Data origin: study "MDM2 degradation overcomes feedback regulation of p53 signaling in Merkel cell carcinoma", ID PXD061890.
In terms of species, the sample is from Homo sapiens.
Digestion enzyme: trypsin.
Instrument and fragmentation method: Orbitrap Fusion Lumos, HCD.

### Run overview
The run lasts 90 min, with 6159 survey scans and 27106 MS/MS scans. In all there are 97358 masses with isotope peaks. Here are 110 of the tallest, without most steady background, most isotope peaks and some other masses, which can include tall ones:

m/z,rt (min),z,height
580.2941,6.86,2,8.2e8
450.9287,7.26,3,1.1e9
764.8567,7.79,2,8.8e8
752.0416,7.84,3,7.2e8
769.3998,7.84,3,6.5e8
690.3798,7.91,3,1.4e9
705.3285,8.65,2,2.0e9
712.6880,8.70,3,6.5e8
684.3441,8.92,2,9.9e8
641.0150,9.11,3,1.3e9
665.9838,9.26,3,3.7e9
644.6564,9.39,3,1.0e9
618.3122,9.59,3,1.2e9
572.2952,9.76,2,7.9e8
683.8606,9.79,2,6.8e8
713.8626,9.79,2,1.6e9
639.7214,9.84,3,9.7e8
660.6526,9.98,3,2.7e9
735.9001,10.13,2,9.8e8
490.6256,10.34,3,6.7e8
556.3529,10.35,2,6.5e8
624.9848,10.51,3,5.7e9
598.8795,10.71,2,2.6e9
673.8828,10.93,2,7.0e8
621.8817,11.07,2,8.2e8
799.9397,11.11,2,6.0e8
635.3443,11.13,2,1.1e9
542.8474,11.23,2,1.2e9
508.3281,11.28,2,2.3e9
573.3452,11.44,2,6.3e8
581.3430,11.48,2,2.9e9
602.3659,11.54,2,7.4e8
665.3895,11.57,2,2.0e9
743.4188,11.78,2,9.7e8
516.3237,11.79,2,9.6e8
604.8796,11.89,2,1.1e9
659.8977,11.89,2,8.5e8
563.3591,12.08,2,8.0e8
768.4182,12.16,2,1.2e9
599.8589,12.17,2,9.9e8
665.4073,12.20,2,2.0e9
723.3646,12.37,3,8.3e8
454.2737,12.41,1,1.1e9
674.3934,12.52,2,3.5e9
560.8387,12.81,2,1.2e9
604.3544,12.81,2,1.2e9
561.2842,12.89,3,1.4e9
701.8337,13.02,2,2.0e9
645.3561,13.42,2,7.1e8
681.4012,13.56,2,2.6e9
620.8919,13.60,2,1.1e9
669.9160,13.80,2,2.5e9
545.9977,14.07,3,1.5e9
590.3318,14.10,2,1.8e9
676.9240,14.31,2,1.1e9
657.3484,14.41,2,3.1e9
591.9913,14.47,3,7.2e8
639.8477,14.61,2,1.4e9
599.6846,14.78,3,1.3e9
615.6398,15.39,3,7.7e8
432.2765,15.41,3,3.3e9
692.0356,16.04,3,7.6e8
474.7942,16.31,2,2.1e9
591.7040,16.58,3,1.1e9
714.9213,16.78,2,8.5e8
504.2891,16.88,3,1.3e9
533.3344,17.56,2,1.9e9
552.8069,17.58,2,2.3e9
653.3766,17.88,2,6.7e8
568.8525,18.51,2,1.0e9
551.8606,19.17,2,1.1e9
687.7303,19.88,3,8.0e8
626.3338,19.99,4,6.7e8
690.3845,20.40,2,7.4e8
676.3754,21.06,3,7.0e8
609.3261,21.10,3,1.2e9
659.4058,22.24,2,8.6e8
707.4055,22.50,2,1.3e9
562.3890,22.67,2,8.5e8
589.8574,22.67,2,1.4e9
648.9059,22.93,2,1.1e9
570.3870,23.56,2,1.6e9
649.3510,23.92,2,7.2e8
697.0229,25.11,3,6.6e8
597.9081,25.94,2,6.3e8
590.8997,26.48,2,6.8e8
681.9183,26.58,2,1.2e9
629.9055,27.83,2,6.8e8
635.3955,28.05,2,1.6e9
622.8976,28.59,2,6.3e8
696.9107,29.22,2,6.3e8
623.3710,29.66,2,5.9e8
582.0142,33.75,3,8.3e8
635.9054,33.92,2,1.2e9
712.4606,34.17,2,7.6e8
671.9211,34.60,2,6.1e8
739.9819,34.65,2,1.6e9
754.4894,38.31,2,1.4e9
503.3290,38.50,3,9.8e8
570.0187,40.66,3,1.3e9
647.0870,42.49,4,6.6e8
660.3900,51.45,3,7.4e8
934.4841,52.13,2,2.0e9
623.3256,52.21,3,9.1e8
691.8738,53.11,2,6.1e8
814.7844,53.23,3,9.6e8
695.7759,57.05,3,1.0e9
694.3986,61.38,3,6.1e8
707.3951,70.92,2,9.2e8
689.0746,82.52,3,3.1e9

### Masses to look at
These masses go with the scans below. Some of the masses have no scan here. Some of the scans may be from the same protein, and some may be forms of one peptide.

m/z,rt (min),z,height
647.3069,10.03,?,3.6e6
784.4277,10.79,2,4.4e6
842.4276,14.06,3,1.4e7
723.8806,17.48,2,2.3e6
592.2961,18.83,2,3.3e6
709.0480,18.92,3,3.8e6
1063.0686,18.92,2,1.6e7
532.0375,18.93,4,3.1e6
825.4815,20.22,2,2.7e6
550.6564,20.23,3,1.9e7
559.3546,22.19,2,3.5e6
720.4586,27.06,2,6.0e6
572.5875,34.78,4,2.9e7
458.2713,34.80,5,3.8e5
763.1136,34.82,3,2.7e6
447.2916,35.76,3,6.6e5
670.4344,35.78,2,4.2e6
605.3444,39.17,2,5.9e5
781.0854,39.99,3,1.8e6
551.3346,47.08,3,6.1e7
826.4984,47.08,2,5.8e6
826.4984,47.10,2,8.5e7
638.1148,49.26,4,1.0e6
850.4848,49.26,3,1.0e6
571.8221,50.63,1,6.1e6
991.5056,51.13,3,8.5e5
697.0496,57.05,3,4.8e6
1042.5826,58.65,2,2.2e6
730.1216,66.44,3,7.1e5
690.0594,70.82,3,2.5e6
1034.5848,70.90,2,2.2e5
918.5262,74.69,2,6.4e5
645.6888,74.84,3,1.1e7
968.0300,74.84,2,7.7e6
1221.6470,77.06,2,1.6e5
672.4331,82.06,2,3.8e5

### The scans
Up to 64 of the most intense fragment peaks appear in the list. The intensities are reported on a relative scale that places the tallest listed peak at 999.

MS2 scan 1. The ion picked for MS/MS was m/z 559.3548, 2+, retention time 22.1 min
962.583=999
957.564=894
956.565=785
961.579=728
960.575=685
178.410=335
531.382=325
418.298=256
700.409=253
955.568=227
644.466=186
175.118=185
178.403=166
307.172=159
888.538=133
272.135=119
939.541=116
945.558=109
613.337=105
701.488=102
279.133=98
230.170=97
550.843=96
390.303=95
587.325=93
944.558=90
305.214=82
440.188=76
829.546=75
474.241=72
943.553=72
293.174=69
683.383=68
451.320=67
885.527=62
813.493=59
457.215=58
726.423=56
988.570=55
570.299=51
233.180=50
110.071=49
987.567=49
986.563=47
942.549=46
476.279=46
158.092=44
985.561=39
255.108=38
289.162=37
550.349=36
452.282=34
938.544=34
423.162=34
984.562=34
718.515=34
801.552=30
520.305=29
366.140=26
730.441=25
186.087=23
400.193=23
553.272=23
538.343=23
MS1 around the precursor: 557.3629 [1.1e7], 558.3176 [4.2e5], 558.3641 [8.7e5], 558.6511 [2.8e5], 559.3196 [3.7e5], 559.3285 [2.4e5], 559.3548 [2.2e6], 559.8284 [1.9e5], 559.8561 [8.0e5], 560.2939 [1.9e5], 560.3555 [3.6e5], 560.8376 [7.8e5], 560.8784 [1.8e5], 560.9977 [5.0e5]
Fragment annotation:
158.092 y1-NH3
175.118 y1
272.135 y2-NH3
289.162 y2
305.214 whole tag
390.303 a1
400.193 y3-NH3
418.298 b1
457.215 y4-NH3
474.241 y4
531.382 b2
550.349 precursor-H2O++
550.843 precursor-NH3++
570.299 y5-NH3
587.325 y5
644.466 b3
683.383 y6-NH3
700.409 y6
701.488 b4
801.552 a5
829.546 b5
Top candidate: (tmtpro)-ILLGQNR
Confidence: secure, 99%
Protein: NEDD4-binding protein 2-like 2 (N4BP2L2, Q92802)

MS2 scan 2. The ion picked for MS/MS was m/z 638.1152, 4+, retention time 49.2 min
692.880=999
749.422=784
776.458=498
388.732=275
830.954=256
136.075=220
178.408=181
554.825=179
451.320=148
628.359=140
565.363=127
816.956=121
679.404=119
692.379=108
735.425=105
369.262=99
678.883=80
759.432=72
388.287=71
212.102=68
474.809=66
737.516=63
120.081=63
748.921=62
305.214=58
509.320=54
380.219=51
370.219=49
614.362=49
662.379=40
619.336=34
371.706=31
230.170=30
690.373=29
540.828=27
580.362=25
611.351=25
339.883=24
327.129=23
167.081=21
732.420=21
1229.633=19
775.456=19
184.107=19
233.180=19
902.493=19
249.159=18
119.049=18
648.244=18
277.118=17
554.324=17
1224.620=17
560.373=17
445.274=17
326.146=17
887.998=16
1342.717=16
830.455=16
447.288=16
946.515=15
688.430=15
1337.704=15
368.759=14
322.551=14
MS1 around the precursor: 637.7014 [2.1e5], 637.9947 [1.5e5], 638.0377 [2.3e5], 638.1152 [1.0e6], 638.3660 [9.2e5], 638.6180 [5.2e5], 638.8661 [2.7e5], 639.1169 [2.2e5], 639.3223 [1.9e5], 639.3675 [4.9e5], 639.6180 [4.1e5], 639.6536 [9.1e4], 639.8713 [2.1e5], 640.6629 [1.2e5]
Fragment annotation:
120.081 imm(F)
136.075 imm(Y)
184.107 internal PN-CO
212.102 internal PN
277.118 internal FE
305.214 whole tag
326.146 internal PNN
369.262 b1++
380.219 y4-NH3++
388.732 y4++
445.274 y5++
451.320 y1
474.809 b3++
554.825 b4++
565.363 y2
628.359 b5++
648.244 internal PNC(cam)FE
662.379 y3-NH3
679.404 y3
692.880 b6++
737.516 b1
749.422 b7++
759.432 y4-NH3
776.458 y4
830.954 b8++
Top candidate: (tmtpro)-K(tmtpro)PNC(cam)FELYIPNNK(tmtpro)
Confidence: secure, 99%
Protein: Cytohesin-2 (CYTH2, Q99418)

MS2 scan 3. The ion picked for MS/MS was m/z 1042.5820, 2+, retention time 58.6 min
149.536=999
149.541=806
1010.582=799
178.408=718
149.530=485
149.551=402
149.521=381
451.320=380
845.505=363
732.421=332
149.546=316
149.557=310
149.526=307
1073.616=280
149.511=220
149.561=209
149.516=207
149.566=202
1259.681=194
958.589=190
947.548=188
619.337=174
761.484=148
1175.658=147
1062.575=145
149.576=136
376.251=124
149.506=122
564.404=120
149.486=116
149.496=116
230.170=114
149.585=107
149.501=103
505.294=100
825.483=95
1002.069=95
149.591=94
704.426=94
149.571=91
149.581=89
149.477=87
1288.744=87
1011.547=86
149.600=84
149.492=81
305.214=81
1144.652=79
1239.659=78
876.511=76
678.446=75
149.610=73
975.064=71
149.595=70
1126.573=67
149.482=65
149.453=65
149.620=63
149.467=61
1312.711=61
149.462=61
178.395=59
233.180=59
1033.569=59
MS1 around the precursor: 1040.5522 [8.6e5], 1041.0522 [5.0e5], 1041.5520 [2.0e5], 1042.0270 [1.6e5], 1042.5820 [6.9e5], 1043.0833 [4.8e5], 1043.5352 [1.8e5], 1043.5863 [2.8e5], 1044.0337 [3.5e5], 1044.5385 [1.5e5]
Fragment annotation:
305.214 whole tag
376.251 b1
451.320 y1
505.294 b2
564.404 y2
619.337 b3
678.446 y3
704.426 a4
732.421 b4
761.484 y4-CH4SO
825.483 y4
845.505 b5
876.511 y5-CH4SO
947.548 y6-CH4SO
958.589 b6
1010.582 precursor-CH4SO++
1011.547 y6
1033.569 precursor-H2O++
1062.575 y7-CH4SO
1073.616 b7
1126.573 y7
1144.652 b8
1175.658 y8-CH4SO
1239.659 y8
1259.681 b9
1288.744 y9-CH4SO
Top candidate: (tmtpro)-AENLLLDADM(ox)NIK(tmtpro)
Confidence: secure, 99%
Protein: Serine/threonine-protein kinase MARK2 (MARK2, Q7KZI7) (or a close relative)

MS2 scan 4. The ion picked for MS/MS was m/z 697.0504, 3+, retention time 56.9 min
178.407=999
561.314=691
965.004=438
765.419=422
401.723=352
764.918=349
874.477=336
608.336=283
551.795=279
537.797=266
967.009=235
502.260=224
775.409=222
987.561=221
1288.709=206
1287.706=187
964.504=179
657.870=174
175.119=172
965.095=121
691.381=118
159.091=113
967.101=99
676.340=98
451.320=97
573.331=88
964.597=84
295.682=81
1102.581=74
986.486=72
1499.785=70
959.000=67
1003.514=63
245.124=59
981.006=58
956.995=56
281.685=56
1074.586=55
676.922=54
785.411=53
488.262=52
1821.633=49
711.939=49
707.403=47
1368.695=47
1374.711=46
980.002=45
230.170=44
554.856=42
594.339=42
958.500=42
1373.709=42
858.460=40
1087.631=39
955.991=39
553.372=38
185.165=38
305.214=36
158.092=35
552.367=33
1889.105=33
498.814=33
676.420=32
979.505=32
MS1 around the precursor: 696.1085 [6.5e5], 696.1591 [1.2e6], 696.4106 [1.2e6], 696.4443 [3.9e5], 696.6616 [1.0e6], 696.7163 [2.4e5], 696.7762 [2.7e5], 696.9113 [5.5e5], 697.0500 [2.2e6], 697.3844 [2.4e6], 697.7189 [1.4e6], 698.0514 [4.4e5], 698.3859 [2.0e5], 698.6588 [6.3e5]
Fragment annotation:
158.092 y1-NH3
159.091 imm(W)
175.119 y1
245.124 y2-NH3
295.682 b2++
305.214 whole tag
401.723 b4++
502.260 b6++
551.795 b7++
561.314 y4
573.331 b2-NH3
608.336 b8++
657.870 b9++
676.340 y5
691.381 precursor-NH3+++
707.403 b10++
764.918 b11++
765.419 b11++ isotope
775.409 y6
785.411 b4-NH3
874.477 y7
986.486 b6-NH3
987.561 y8
1003.514 b6
1074.586 a7
1102.581 b7
1287.706 y11
1288.709 y11 isotope
1499.785 y13
Top candidate: (tmtpro)-REPDSNVIVVDWLSR
Confidence: secure, 99%
Protein: Lipoprotein lipase (LPL, P06858)

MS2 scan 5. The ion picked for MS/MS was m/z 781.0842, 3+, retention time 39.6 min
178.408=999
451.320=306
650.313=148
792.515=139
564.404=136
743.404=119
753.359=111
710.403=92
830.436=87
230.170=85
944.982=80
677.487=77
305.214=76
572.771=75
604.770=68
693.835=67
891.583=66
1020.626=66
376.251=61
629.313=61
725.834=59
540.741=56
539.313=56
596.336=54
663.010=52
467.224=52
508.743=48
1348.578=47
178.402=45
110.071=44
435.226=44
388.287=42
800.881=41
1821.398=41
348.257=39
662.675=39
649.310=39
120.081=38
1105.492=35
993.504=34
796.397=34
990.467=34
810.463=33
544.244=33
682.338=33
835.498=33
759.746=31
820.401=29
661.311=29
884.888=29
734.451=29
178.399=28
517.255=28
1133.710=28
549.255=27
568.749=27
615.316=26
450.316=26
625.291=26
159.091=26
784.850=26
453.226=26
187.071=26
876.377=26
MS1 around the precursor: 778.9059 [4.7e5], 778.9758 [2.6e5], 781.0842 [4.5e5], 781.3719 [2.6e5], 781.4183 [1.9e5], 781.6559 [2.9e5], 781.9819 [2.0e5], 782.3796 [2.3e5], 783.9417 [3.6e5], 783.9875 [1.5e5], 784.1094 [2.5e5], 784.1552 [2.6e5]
Fragment annotation:
110.071 imm(H)
305.214 whole tag
451.320 y1
467.224 b5++
540.741 b6++
564.404 y2
604.770 b7++
661.311 b8++
677.487 y3
682.338 b3
725.834 b9++
759.746 precursor-CH4SO+++
792.515 y4
891.583 y5
1020.626 y6
1133.710 y7
Top candidate: (tmtpro)-ETM(ox)HNM(ox)QLEVDLLK(tmtpro)
Confidence: secure, 99%
Protein: Neuron navigator 1 (NAV1, Q8NEY1)

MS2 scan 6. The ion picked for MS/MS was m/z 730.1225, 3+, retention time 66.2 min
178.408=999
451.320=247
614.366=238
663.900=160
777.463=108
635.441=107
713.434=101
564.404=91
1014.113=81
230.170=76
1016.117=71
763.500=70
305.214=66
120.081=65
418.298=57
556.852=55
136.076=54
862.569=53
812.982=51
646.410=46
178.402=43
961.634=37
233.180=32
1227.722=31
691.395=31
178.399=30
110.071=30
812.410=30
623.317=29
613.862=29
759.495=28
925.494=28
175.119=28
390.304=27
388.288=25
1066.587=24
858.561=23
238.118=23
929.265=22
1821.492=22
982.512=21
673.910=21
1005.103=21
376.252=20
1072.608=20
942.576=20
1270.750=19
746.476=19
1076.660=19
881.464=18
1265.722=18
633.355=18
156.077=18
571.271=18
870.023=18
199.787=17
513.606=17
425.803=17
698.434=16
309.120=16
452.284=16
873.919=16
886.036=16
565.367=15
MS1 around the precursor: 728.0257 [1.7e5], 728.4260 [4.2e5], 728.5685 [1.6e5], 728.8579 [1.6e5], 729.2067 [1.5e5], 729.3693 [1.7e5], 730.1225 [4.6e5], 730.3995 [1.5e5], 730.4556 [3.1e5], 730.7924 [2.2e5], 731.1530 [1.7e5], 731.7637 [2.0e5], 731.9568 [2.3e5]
Fragment annotation:
120.081 imm(F)
305.214 whole tag
390.304 a1
418.298 b1
425.803 b2++
451.320 y1
556.852 b4++
564.404 y2
614.366 b5++
635.441 y3
663.900 b6++
713.434 b7++
746.476 y4-NH3
763.500 y4
777.463 b8++
812.982 b9++
862.569 y5
886.036 y10++
961.634 y6
1076.660 y7
1227.722 b5
Top candidate: (tmtpro)-IK(tmtpro)FDDVVQAIK(tmtpro)
Confidence: secure, 99%
Protein: 1-phosphatidylinositol 4,5-bisphosphate phosphodiesterase gamma-2 (PLCG2, P16885)

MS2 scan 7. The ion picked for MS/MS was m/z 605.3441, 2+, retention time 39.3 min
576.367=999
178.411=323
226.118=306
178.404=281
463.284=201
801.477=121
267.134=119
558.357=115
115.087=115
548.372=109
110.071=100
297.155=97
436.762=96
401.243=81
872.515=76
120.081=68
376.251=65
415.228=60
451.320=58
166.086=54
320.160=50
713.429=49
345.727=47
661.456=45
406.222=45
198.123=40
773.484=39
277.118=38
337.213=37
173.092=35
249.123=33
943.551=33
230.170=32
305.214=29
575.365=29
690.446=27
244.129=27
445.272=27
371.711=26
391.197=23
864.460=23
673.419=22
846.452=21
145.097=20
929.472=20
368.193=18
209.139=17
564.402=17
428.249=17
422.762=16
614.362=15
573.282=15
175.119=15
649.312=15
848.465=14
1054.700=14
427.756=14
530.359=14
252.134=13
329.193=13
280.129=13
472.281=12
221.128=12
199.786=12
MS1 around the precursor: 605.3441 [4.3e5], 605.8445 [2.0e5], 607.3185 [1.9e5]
Fragment annotation:
120.081 imm(F)
145.097 internal AT-CO
166.086 y1
173.092 internal AT
198.123 internal PQ-CO
226.118 internal PQ
244.129 internal AAT
249.123 y2-H2O
267.134 y2
297.155 internal PQA
305.214 whole tag
320.160 y3-H2O
368.193 internal PQAA
376.251 b1
391.197 y4-H2O
445.272 b2-H2O
463.284 b2
548.372 a3
558.357 b3-H2O
576.367 b3
673.419 b4
773.484 a5
801.477 b5
872.515 b6
943.551 b7
Top candidate: (tmtpro)-ASLPQAATF
Confidence: secure, 99%
Protein: Genetic suppressor element 1 (GSE1, Q14687)

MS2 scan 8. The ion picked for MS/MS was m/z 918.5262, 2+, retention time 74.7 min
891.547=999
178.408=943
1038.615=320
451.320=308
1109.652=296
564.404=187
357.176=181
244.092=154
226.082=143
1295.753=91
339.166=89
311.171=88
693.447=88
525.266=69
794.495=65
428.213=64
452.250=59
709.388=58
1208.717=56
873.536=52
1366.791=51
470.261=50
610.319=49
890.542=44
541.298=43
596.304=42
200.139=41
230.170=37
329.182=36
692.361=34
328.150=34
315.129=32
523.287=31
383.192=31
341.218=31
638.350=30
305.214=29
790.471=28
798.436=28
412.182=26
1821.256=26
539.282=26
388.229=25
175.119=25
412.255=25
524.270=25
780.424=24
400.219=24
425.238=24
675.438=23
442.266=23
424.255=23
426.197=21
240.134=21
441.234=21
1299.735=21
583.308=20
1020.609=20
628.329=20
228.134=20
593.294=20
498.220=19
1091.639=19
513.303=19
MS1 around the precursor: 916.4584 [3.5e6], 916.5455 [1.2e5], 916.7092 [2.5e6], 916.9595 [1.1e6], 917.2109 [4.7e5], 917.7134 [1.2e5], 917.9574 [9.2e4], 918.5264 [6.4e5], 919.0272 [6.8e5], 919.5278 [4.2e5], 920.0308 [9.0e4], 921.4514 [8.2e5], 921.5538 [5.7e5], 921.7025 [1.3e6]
Fragment annotation:
200.139 internal NI-CO
226.082 b2-H2O
228.134 internal NI
244.092 b2
305.214 whole tag
328.150 internal PTE
329.182 a3
339.166 b3-H2O
341.218 internal NIL
357.176 b3
412.255 internal NILA
441.234 internal PTEI
442.266 a4
451.320 y1
452.250 b4-H2O
470.261 b4
513.303 a5
523.287 b5-H2O
524.270 b5-NH3
541.298 b5
564.404 y2
610.319 b6-H2O
628.329 b6
675.438 y3-H2O
693.447 y3
709.388 b7-H2O
780.424 b8-H2O
794.495 y4
798.436 b8
873.536 y5-H2O
891.547 y5
1020.609 y6-H2O
1038.615 y6
1091.639 y7-H2O
1109.652 y7
1208.717 y8
1295.753 y9
1366.791 y10
Top candidate: ENILASVAFPTEIK(tmtpro)
Confidence: secure, 99%
Protein: UPF0415 protein C7orf25 (C7orf25, Q9BPX7)

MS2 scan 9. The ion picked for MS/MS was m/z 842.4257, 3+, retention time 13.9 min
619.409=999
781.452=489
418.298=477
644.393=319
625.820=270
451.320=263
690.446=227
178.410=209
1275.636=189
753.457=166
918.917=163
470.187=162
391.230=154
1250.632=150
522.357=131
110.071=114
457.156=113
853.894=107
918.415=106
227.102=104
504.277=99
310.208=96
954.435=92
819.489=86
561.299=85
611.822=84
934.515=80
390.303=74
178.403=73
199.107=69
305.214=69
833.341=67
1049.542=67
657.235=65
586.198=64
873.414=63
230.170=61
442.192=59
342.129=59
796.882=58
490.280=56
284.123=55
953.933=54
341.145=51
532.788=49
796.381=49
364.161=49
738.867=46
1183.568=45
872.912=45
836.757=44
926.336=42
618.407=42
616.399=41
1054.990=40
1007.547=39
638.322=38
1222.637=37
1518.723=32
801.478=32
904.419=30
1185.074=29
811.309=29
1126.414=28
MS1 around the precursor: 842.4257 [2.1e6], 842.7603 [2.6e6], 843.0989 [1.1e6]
Fragment annotation:
110.071 imm(H)
199.107 internal PE-CO
227.102 internal PE
284.123 internal PEG
305.214 whole tag
310.208 y3++
341.145 internal PEGG
342.129 internal PED
364.161 internal PEH
390.303 a1
391.230 b4++
418.298 b1
451.320 y1
457.156 internal PEDD
470.187 internal PEGGE
504.277 b6++
522.357 y2
532.788 b7++
561.299 b8++
586.198 internal PEDDE
616.399 a3
619.409 y3
625.820 b9++
638.322 y9++
644.393 b3
657.235 internal PEDDEA
690.446 y4
738.867 b11++
753.457 a4
781.452 b4
796.381 b12++
796.882 b12++ isotope
801.478 y5-H2O
819.489 y5
836.757 precursor-NH3+++
853.894 b13++
872.912 y14++
873.414 y14++ isotope
918.415 b14++
918.917 b14++ isotope
934.515 y6
953.933 b15++
954.435 b15++ isotope
1007.547 b6
1049.542 y7
1222.637 a9
1250.632 b9
1275.636 y9
1518.723 y12
Top candidate: (tmtpro)-LPEHPEGGEPEDDEAPAK(tmtpro)
Confidence: secure, 99%
Protein: Cell growth-regulating nucleolar protein (LYAR, Q9NX58)

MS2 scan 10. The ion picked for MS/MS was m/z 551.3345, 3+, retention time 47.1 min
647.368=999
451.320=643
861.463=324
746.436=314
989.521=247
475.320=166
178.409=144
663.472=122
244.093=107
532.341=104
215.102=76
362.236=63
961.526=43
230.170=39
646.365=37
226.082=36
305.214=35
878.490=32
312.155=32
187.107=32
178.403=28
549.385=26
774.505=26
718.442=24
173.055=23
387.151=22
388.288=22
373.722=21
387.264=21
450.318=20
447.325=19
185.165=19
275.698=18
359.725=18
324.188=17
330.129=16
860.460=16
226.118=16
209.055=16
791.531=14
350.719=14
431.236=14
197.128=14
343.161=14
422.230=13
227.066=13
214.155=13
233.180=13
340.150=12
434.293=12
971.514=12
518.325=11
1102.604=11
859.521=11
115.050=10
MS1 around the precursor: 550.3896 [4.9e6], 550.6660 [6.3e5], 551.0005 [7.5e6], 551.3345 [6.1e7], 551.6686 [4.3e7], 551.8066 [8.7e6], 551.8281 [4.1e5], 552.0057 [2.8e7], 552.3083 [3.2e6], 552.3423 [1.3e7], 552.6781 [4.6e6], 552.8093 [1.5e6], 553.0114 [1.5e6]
Fragment annotation:
173.055 internal GD
187.107 internal DV-CO
215.102 internal DV
244.093 internal DQ
275.698 y2++
305.214 whole tag
330.129 internal DVD
343.161 internal VDQ
362.236 b1
387.151 internal GDVD
434.293 y1-NH3
447.325 a2
451.320 y1
475.320 b2
532.341 b3
647.368 b4
663.472 y3
718.442 a5
746.436 b5
774.505 y4-NH3
791.531 y4
861.463 b6
961.526 a7
971.514 b7-H2O
989.521 b7
1102.604 b8
Top candidate: (tmtpro)-GLGDVDQLVK(tmtpro)
Confidence: secure, 99%
Protein: Lipoprotein lipase (LPL, P06858)

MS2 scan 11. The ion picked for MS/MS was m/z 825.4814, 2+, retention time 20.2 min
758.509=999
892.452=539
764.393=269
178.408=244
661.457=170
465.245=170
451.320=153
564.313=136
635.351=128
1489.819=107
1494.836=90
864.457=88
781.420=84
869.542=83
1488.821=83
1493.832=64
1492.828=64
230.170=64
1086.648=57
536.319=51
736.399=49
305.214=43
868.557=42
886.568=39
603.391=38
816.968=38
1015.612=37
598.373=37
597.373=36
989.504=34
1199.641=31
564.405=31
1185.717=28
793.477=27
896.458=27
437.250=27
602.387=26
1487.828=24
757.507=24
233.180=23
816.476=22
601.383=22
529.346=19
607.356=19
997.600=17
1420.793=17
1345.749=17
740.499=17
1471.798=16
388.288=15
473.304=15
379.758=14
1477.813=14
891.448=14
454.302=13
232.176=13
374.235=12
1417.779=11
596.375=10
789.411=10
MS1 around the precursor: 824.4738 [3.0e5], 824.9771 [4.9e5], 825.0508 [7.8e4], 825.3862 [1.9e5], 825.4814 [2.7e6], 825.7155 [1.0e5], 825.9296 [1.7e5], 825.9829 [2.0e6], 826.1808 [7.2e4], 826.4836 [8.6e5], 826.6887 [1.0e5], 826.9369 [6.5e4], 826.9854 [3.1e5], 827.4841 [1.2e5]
Fragment annotation:
305.214 whole tag
379.758 y4++
437.250 a1
451.320 y1
465.245 b1
536.319 a2
564.313 b2
564.405 y2
607.356 a3
635.351 b3
661.457 y3
736.399 a4
740.499 y4-H2O
758.509 y4
764.393 b4
816.476 precursor-H2O++
816.968 precursor-NH3++
864.457 a5
869.542 y5-NH3
886.568 y5
892.452 b5
989.504 b6
997.600 y6-H2O
1015.612 y6
1086.648 y7
1185.717 y8
1199.641 b8
Top candidate: (tmtpro)-C(cam)VAEQPPLK(tmtpro)
Confidence: secure, 99%
Protein: Genetic suppressor element 1 (GSE1, Q14687)

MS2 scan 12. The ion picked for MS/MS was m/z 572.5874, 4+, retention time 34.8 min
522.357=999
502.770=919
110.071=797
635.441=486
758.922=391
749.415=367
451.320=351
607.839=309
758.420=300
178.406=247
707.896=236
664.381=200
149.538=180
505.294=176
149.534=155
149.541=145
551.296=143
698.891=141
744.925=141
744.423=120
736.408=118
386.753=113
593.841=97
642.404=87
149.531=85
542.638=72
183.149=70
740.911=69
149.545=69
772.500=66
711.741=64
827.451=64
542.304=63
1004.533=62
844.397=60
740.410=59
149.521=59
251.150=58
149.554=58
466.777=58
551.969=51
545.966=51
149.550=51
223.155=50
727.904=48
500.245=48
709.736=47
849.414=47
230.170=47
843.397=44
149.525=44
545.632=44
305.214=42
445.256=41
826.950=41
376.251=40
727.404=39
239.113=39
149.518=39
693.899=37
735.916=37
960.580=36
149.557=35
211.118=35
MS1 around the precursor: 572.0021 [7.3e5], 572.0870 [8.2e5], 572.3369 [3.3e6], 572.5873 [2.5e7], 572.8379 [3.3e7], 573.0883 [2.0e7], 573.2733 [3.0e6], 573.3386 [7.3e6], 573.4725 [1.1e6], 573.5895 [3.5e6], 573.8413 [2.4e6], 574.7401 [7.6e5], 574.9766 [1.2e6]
Fragment annotation:
110.071 imm(H)
211.118 internal TH-CO
223.155 internal HL-CO
239.113 internal TH
251.150 internal HL
305.214 whole tag
376.251 b1
386.753 y4++
445.256 b5++
451.320 y1
500.245 internal LRDD
502.770 b6++
505.294 b2
522.357 y2
551.296 b7++
607.839 b8++
635.441 y3
642.404 y9++
664.381 b9++
698.891 b10-H2O++
707.896 b10++
749.415 b11-H2O++
758.420 b11++
758.922 b11++ isotope
772.500 y4
826.950 b12++
827.451 b12++ isotope
960.580 y6
1004.533 b6
Top candidate: (tmtpro)-AELRDDPIISTHLAK(tmtpro)
Confidence: secure, 99%
Protein: 26S proteasome non-ATPase regulatory subunit 11 (PSMD11, O00231)

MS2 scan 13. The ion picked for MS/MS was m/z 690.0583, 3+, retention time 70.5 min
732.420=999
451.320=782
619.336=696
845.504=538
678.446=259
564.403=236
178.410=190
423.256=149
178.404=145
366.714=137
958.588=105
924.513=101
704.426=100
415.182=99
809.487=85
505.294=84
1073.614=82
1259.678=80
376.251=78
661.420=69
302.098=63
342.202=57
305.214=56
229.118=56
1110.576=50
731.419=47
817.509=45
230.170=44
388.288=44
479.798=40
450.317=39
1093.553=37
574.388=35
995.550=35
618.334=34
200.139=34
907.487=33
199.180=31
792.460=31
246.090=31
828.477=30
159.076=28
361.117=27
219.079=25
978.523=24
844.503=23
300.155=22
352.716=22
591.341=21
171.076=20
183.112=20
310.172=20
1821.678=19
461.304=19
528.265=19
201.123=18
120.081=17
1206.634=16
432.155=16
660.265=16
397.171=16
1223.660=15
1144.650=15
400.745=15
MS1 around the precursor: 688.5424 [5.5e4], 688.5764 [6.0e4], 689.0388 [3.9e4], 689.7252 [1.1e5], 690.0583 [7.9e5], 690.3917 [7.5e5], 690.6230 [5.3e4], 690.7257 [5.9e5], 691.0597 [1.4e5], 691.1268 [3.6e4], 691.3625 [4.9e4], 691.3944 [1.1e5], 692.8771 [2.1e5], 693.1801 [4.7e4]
Against scan 3, this peptide measures about 16.00 Da lighter. The peaks in common include scan 3's b5, b6, b7, b8, b9, y1, y2 and y3. Moved by the same mass: that scan's y4 to 809.487, y6 to 995.550, y7 to 1110.576, y8 to 1223.660.
Fragment annotation:
201.123 internal LD-CO
229.118 internal LD
246.090 internal MN
300.155 internal LDA
302.098 internal DAD
305.214 whole tag
342.202 internal LLD
361.117 internal DMN
376.251 b1
415.182 internal LDAD
432.155 internal ADMN
451.320 y1
505.294 b2
564.403 y2
591.341 a3
619.336 b3
661.420 y3-NH3
678.446 y3
704.426 a4
732.420 b4
792.460 y4-NH3
809.487 y4
817.509 a5
828.477 b5-NH3
845.504 b5
907.487 y5-NH3
924.513 y5
958.588 b6
978.523 y6-NH3
995.550 y6
1073.614 b7
1093.553 y7-NH3
1110.576 y7
1144.650 b8
1206.634 y8-NH3
1223.660 y8
1259.678 b9
Top candidate: (tmtpro)-AENLLLDADMNIK(tmtpro)
Confidence: secure, 99%
Protein: Serine/threonine-protein kinase MARK2 (MARK2, Q7KZI7) (or a close relative)

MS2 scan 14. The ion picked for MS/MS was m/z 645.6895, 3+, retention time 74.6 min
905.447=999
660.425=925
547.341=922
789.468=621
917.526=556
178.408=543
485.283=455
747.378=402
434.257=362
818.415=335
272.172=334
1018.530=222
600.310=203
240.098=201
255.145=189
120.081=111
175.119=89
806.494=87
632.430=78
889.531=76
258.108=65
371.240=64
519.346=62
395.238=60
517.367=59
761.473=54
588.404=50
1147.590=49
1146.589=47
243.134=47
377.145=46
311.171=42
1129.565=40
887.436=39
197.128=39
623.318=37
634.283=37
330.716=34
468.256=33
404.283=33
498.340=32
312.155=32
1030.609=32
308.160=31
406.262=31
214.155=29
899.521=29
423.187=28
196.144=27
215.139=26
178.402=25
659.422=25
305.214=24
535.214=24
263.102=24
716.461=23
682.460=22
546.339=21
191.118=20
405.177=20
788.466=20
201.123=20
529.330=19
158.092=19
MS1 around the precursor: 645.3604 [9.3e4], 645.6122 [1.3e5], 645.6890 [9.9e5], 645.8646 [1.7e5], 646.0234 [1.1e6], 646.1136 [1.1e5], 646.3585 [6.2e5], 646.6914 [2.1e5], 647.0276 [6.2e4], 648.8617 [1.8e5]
Fragment annotation:
120.081 imm(F)
158.092 y1-NH3
175.119 y1
197.128 internal VP
201.123 internal IS
215.139 internal LE-CO
240.098 internal EQ-H2O
243.134 internal LE
255.145 y2-NH3
258.108 internal EQ
263.102 internal FD
272.172 y2
305.214 whole tag
311.171 internal NVP
371.240 y3
377.145 internal FDN
406.262 a1
434.257 b1
468.256 y4-NH3
485.283 y4
519.346 a2
529.330 b2-H2O
547.341 b2
600.310 y5
632.430 a3
660.425 b3
747.378 y6
761.473 a4
789.468 b4
818.415 y7
887.436 y8-H2O
889.531 a5
899.521 b5-H2O
905.447 y8
917.526 b5
1018.530 y9
1030.609 b6
1129.565 y10-NH3
1146.589 y10
1147.590 y10 isotope
Top candidate: (tmtpro)-ELLEQISAFDNVPR
Confidence: secure, 99%
Protein: Cell growth-regulating nucleolar protein (LYAR, Q9NX58)

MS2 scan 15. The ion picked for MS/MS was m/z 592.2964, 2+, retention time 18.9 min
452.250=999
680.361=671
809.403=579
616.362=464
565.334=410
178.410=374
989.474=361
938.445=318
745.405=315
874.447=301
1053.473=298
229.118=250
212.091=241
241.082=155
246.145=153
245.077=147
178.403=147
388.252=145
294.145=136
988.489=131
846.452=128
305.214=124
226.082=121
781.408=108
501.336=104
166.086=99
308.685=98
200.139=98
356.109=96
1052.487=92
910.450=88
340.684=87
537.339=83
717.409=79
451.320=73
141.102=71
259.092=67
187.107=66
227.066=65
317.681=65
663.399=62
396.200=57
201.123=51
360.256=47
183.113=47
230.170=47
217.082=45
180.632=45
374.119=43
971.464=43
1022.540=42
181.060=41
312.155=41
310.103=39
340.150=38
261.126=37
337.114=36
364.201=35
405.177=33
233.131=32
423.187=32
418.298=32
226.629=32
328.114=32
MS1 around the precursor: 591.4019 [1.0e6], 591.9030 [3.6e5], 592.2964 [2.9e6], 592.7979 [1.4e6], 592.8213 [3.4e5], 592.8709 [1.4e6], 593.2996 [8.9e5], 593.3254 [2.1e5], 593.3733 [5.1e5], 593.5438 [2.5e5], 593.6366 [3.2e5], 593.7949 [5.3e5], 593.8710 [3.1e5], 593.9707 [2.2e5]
Fragment annotation:
229.118 y2-NH3
246.145 y2
305.214 whole tag
356.109 internal DEE-H2O
374.119 internal DEE
452.250 b1
501.336 b2-CH4SO
537.339 a2
565.334 b2
616.362 b3-CH4SO
680.361 b3
745.405 b4-CH4SO
781.408 a4
809.403 b4
874.447 b5-CH4SO
910.450 a5
938.445 b5
988.489 b6-CH4SO
1052.487 b6
Top candidate: (tmtpro)-M(ox)LDEENI
Confidence: secure, 99%
Protein: Tumor necrosis factor alpha-induced protein 8 (TNFAIP8, O95379)

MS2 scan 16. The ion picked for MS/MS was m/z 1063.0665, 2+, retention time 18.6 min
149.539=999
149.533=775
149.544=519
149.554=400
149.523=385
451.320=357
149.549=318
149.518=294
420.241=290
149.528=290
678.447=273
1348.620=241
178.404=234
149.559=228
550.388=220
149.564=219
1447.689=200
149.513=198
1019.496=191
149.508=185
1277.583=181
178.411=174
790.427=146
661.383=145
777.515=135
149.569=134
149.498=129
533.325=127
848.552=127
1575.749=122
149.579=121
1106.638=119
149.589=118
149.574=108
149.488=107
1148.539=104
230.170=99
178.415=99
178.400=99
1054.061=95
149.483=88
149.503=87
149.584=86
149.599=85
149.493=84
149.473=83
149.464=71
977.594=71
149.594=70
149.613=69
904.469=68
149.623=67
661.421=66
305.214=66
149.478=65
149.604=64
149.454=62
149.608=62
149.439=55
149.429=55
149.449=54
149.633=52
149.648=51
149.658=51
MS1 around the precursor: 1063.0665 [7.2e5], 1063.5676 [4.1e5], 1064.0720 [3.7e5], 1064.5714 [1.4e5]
Fragment annotation:
305.214 whole tag
420.241 b1
451.320 y1
533.325 b2
550.388 y2
661.383 b3
661.421 y3-NH3
678.447 y3
777.515 y4
790.427 b4
848.552 y5
904.469 b5
977.594 y6
1019.496 b6
1054.061 precursor-H2O++
1106.638 y7
1148.539 b7
1277.583 b8
1348.620 b9
1447.689 b10
1575.749 b11
Top candidate: (tmtpro)-DIQENDEEAVQVK(tmtpro)
Confidence: secure, 99%
Protein: 26S proteasome non-ATPase regulatory subunit 11 (PSMD11, O00231)

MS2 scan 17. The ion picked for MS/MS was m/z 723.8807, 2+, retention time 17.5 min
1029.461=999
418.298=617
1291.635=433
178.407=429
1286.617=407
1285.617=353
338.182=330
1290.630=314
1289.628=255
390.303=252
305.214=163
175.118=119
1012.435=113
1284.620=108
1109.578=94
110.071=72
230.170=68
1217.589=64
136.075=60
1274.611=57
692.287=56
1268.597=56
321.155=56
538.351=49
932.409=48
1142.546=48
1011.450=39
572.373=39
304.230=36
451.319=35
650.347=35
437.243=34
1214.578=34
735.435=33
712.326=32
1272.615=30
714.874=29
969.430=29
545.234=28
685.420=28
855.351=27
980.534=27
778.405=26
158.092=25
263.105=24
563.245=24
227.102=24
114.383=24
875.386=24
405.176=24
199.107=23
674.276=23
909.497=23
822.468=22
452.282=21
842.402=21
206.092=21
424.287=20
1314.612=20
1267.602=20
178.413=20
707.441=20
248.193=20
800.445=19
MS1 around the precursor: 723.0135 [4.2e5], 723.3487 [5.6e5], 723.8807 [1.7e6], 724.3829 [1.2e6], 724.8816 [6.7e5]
Fragment annotation:
136.075 imm(Y)
158.092 y1-NH3
175.118 y1
305.214 whole tag
321.155 y2-NH3
338.182 y2
390.303 a1
405.176 internal PGYS
418.298 b1
563.245 internal PGYSSA
572.373 b3
707.441 a4
712.326 y6
714.874 precursor-H2O++
735.435 b4
822.468 b5
875.386 y7
909.497 b6
932.409 y8
980.534 b7
1011.450 y9-H2O
1012.435 y9-NH3
1029.461 y9
1109.578 b8
Top candidate: (tmtpro)-LPGYSSAEYR
Confidence: secure, 99%
Protein: Son of sevenless homolog 2 (SOS2, Q07890)

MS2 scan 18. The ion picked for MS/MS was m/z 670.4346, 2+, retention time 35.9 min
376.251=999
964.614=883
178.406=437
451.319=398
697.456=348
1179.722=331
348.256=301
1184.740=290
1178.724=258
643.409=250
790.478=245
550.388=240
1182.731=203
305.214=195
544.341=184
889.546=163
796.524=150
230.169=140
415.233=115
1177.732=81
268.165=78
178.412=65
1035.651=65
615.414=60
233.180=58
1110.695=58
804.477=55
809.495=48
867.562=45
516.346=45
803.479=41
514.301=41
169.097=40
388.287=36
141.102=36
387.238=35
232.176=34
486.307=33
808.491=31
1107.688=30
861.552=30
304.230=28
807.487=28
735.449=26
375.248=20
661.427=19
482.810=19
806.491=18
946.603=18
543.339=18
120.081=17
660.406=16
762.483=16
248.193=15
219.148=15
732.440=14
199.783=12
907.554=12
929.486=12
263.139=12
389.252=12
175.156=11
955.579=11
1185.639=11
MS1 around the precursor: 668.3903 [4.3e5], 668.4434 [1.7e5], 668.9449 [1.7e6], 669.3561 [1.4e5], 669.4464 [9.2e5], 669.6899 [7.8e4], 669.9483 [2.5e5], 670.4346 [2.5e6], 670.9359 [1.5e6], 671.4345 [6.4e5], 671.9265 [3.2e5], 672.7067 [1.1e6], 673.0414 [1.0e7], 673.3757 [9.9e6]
Fragment annotation:
120.081 imm(F)
141.102 internal PA-CO
169.097 internal PA
268.165 internal PAV
305.214 whole tag
348.256 a1
376.251 b1
415.233 internal PAVF
451.319 y1
482.810 y6++
514.301 internal PAVFV
516.346 a3
544.341 b3
550.388 y2
615.414 a4
643.409 b4
661.427 precursor-H2O++
697.456 y3
762.483 a5
790.478 b5
796.524 y4
861.552 a6
867.562 y5
889.546 b6
964.614 y6
Top candidate: (tmtpro)-APAVFVK(tmtpro)
Confidence: secure, 99%
Protein: Lipoprotein lipase (LPL, P06858)

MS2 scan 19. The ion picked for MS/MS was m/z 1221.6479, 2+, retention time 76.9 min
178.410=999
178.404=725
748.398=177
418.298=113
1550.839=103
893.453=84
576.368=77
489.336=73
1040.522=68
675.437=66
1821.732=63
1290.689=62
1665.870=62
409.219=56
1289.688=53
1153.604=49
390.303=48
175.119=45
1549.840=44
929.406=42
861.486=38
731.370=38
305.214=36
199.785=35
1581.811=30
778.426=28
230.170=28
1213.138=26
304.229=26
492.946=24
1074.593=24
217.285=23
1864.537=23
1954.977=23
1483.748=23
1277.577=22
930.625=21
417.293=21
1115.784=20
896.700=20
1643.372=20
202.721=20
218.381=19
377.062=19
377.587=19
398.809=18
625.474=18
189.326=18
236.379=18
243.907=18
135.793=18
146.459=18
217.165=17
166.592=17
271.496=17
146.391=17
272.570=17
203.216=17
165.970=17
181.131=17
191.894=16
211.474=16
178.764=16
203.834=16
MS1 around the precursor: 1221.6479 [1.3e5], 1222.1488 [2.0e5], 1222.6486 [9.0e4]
Fragment annotation:
175.119 y1
305.214 whole tag
390.303 a1
409.219 y3
418.298 b1
489.336 b2
576.368 b3
731.370 y6-NH3
748.398 y6
778.426 b5
861.486 y7
893.453 b6
1040.522 b7
1074.593 y9
1153.604 b8
1213.138 precursor-NH3++
1289.688 y11
1290.689 y11 isotope
1549.840 y13
1581.811 b12
Top candidate: (tmtpro)-LASSDDFISQNVIPLEAYR
Confidence: secure, 99%
Protein: Zinc finger protein 644 (ZNF644, Q9H582)

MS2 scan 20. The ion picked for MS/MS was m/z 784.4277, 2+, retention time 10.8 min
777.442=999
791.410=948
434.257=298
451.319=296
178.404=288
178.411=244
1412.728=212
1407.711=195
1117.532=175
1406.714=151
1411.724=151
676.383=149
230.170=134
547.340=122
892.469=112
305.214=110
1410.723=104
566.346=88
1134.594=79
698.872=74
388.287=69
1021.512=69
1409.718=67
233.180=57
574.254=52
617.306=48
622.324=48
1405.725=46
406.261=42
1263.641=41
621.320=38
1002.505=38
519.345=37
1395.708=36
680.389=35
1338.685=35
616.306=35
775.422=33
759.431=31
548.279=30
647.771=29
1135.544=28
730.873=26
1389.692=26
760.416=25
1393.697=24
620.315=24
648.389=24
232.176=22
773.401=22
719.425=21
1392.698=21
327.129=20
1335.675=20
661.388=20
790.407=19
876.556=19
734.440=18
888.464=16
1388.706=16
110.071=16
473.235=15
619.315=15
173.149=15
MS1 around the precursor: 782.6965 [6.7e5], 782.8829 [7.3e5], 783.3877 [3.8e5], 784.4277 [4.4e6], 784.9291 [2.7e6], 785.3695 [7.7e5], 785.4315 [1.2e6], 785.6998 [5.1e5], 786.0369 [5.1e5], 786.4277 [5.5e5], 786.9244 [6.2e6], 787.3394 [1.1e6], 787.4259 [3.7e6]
Fragment annotation:
305.214 whole tag
327.129 internal DPN
406.261 a1
434.257 b1
451.319 y1
519.345 a2
547.340 b2
566.346 y2
648.389 a3
676.383 b3
680.389 y3
759.431 y4-H2O
760.416 y4-NH3
773.401 b4-H2O
775.422 precursor-H2O++
777.442 y4
791.410 b4
888.464 b5
892.469 y5
1002.505 b6
1021.512 y6
1117.532 b7
1134.594 y7
Top candidate: (tmtpro)-EIEDPNDK(tmtpro)
Confidence: secure, 99%
Protein: Calmegin (CLGN, O14967)

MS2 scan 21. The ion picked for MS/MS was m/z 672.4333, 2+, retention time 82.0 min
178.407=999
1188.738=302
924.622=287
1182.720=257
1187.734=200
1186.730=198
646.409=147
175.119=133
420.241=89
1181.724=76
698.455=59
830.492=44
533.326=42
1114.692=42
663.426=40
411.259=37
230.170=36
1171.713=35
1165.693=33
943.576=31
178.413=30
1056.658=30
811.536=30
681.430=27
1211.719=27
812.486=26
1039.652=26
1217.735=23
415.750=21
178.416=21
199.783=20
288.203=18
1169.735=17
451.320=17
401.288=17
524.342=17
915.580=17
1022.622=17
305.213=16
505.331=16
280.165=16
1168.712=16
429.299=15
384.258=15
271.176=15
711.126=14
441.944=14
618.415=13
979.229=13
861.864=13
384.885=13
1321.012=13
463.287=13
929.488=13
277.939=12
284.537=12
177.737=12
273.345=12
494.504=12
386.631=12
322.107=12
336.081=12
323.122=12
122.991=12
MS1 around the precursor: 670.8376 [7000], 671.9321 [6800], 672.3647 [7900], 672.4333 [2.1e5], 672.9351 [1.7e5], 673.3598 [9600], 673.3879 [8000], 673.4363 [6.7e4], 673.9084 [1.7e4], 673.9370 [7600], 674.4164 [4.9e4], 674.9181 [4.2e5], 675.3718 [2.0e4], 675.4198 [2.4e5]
Fragment annotation:
175.119 y1
271.176 y2-NH3
288.203 y2
305.213 whole tag
384.258 y3-NH3
401.288 y3
411.259 internal LLPS
420.241 b1
505.331 a2
524.342 internal PSLLL
533.326 b2
618.415 a3
646.409 b3
663.426 precursor-H2O++
681.430 y6-NH3
698.455 y6
811.536 y7
812.486 b5-H2O
830.492 b5
915.580 a6
924.622 y8
943.576 b6
1056.658 b7
1169.735 b8
Top candidate: (tmtpro)-DLLPSLLLR
Confidence: secure, 99%
Protein: Intermembrane lipid transfer protein VPS13B (VPS13B, Q7Z7G8)

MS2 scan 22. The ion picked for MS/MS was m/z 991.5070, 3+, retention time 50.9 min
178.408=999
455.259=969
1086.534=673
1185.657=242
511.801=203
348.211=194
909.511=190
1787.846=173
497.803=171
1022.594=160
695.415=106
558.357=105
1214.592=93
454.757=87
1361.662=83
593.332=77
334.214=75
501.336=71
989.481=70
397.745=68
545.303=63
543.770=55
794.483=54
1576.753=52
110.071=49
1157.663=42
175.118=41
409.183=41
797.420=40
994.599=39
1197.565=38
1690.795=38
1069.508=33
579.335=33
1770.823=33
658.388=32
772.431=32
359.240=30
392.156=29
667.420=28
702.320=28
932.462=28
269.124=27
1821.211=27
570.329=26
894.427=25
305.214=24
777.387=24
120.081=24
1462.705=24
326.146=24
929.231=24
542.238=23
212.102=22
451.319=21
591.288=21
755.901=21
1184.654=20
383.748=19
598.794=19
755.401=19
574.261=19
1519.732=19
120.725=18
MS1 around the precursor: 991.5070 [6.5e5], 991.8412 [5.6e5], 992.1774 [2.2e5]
Fragment annotation:
110.071 imm(H)
120.081 imm(F)
175.118 y1
212.102 internal PN
269.124 internal PNG
305.214 whole tag
326.146 internal PNGG
348.211 b4++
359.240 y3
397.745 b5++
409.183 internal GHVD
455.259 b6++
501.336 b2
511.801 b7++
542.238 internal PGC(cam)NI
543.770 y10++
545.303 y5
558.357 b3
574.261 internal PNGGTF
593.332 b8++
598.794 y11-H2O++
658.388 y6
667.420 a4
695.415 b4
755.401 y7-NH3
755.901 b12++
772.431 y7
794.483 b5
797.420 b13-H2O++
894.427 y17++
909.511 b6
932.462 y8
989.481 y9
994.599 a7
1022.594 b7
1069.508 y10-NH3
1086.534 y10
1157.663 a8
1185.657 b8
1197.565 y11-NH3
1214.592 y11
1361.662 y12
1462.705 y13
1519.732 y14
1576.753 y15
1690.795 y16
1770.823 y17-NH3
1787.846 y17
Top candidate: (tmtpro)-PVGHVDIYPNGGTFQPGC(cam)NIGEAIR
Confidence: secure, 99%
Protein: Lipoprotein lipase (LPL, P06858)

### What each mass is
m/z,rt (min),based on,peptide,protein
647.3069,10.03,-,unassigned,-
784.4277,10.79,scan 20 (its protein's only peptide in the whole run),(tmtpro)-EIEDPNDK(tmtpro),CLGN (rests on one peptide)
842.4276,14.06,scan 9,(tmtpro)-LPEHPEGGEPEDDEAPAK(tmtpro),LYAR
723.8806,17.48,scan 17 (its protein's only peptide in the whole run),(tmtpro)-LPGYSSAEYR,SOS2 (rests on one peptide)
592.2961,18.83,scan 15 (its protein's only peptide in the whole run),(tmtpro)-M(ox)LDEENI,TNFAIP8 (rests on one peptide)
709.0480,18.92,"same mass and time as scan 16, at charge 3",(tmtpro)-DIQENDEEAVQVK(tmtpro),PSMD11
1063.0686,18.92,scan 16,(tmtpro)-DIQENDEEAVQVK(tmtpro),PSMD11
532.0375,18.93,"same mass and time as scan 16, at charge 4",(tmtpro)-DIQENDEEAVQVK(tmtpro),PSMD11
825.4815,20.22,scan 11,(tmtpro)-C(cam)VAEQPPLK(tmtpro),GSE1
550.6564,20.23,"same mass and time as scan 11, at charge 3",(tmtpro)-C(cam)VAEQPPLK(tmtpro),GSE1
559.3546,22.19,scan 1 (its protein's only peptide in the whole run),(tmtpro)-ILLGQNR,N4BP2L2 (rests on one peptide)
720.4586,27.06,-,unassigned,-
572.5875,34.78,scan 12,(tmtpro)-AELRDDPIISTHLAK(tmtpro),PSMD11
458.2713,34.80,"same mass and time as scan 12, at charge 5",(tmtpro)-AELRDDPIISTHLAK(tmtpro),PSMD11
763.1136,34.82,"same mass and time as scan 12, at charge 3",(tmtpro)-AELRDDPIISTHLAK(tmtpro),PSMD11
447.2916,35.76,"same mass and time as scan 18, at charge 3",(tmtpro)-APAVFVK(tmtpro),LPL
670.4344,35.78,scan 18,(tmtpro)-APAVFVK(tmtpro),LPL
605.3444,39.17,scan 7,(tmtpro)-ASLPQAATF,GSE1
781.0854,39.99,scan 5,(tmtpro)-ETM(ox)HNM(ox)QLEVDLLK(tmtpro),NAV1
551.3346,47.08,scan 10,(tmtpro)-GLGDVDQLVK(tmtpro),LPL
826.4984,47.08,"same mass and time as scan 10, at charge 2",(tmtpro)-GLGDVDQLVK(tmtpro),LPL
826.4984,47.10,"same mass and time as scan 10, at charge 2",(tmtpro)-GLGDVDQLVK(tmtpro),LPL
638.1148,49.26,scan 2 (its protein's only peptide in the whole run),(tmtpro)-K(tmtpro)PNC(cam)FELYIPNNK(tmtpro),CYTH2 (rests on one peptide)
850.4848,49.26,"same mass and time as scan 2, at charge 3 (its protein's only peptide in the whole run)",(tmtpro)-K(tmtpro)PNC(cam)FELYIPNNK(tmtpro),CYTH2 (rests on one peptide)
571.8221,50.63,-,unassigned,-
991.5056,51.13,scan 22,(tmtpro)-PVGHVDIYPNGGTFQPGC(cam)NIGEAIR,LPL
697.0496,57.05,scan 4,(tmtpro)-REPDSNVIVVDWLSR,LPL
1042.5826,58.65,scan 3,(tmtpro)-AENLLLDADM(ox)NIK(tmtpro),MARK2 (or a close relative)
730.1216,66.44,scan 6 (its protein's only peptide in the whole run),(tmtpro)-IK(tmtpro)FDDVVQAIK(tmtpro),PLCG2 (rests on one peptide)
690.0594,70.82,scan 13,(tmtpro)-AENLLLDADMNIK(tmtpro),MARK2 (or a close relative)
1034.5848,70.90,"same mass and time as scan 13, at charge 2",(tmtpro)-AENLLLDADMNIK(tmtpro),MARK2 (or a close relative)
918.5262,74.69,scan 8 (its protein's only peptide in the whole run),ENILASVAFPTEIK(tmtpro),C7orf25 (rests on one peptide)
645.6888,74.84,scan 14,(tmtpro)-ELLEQISAFDNVPR,LYAR
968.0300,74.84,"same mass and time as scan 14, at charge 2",(tmtpro)-ELLEQISAFDNVPR,LYAR
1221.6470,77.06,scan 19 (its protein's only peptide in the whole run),(tmtpro)-LASSDDFISQNVIPLEAYR,ZNF644 (rests on one peptide)
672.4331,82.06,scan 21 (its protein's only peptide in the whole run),(tmtpro)-DLLPSLLLR,VPS13B (rests on one peptide)

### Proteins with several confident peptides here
- Scans 4, 10, 18 and 22: 4 peptides of Lipoprotein lipase (LPL, P06858). These scans cover residues 102-116, 226-250, 256-265 and 458-464 of its 475 residues.
- Scans 7 and 11: 2 peptides of Genetic suppressor element 1 (GSE1, Q14687). These scans cover residues 691-699 and 777-785 of its 1217 residues.
- Scans 9 and 14: 2 peptides of Cell growth-regulating nucleolar protein (LYAR, Q9NX58). These scans cover residues 96-109 and 289-306 of its 379 residues.
- Scans 12 and 16: 2 peptides of 26S proteasome non-ATPase regulatory subunit 11 (PSMD11, O00231). These scans cover residues 34-46 and 311-325 of its 422 residues.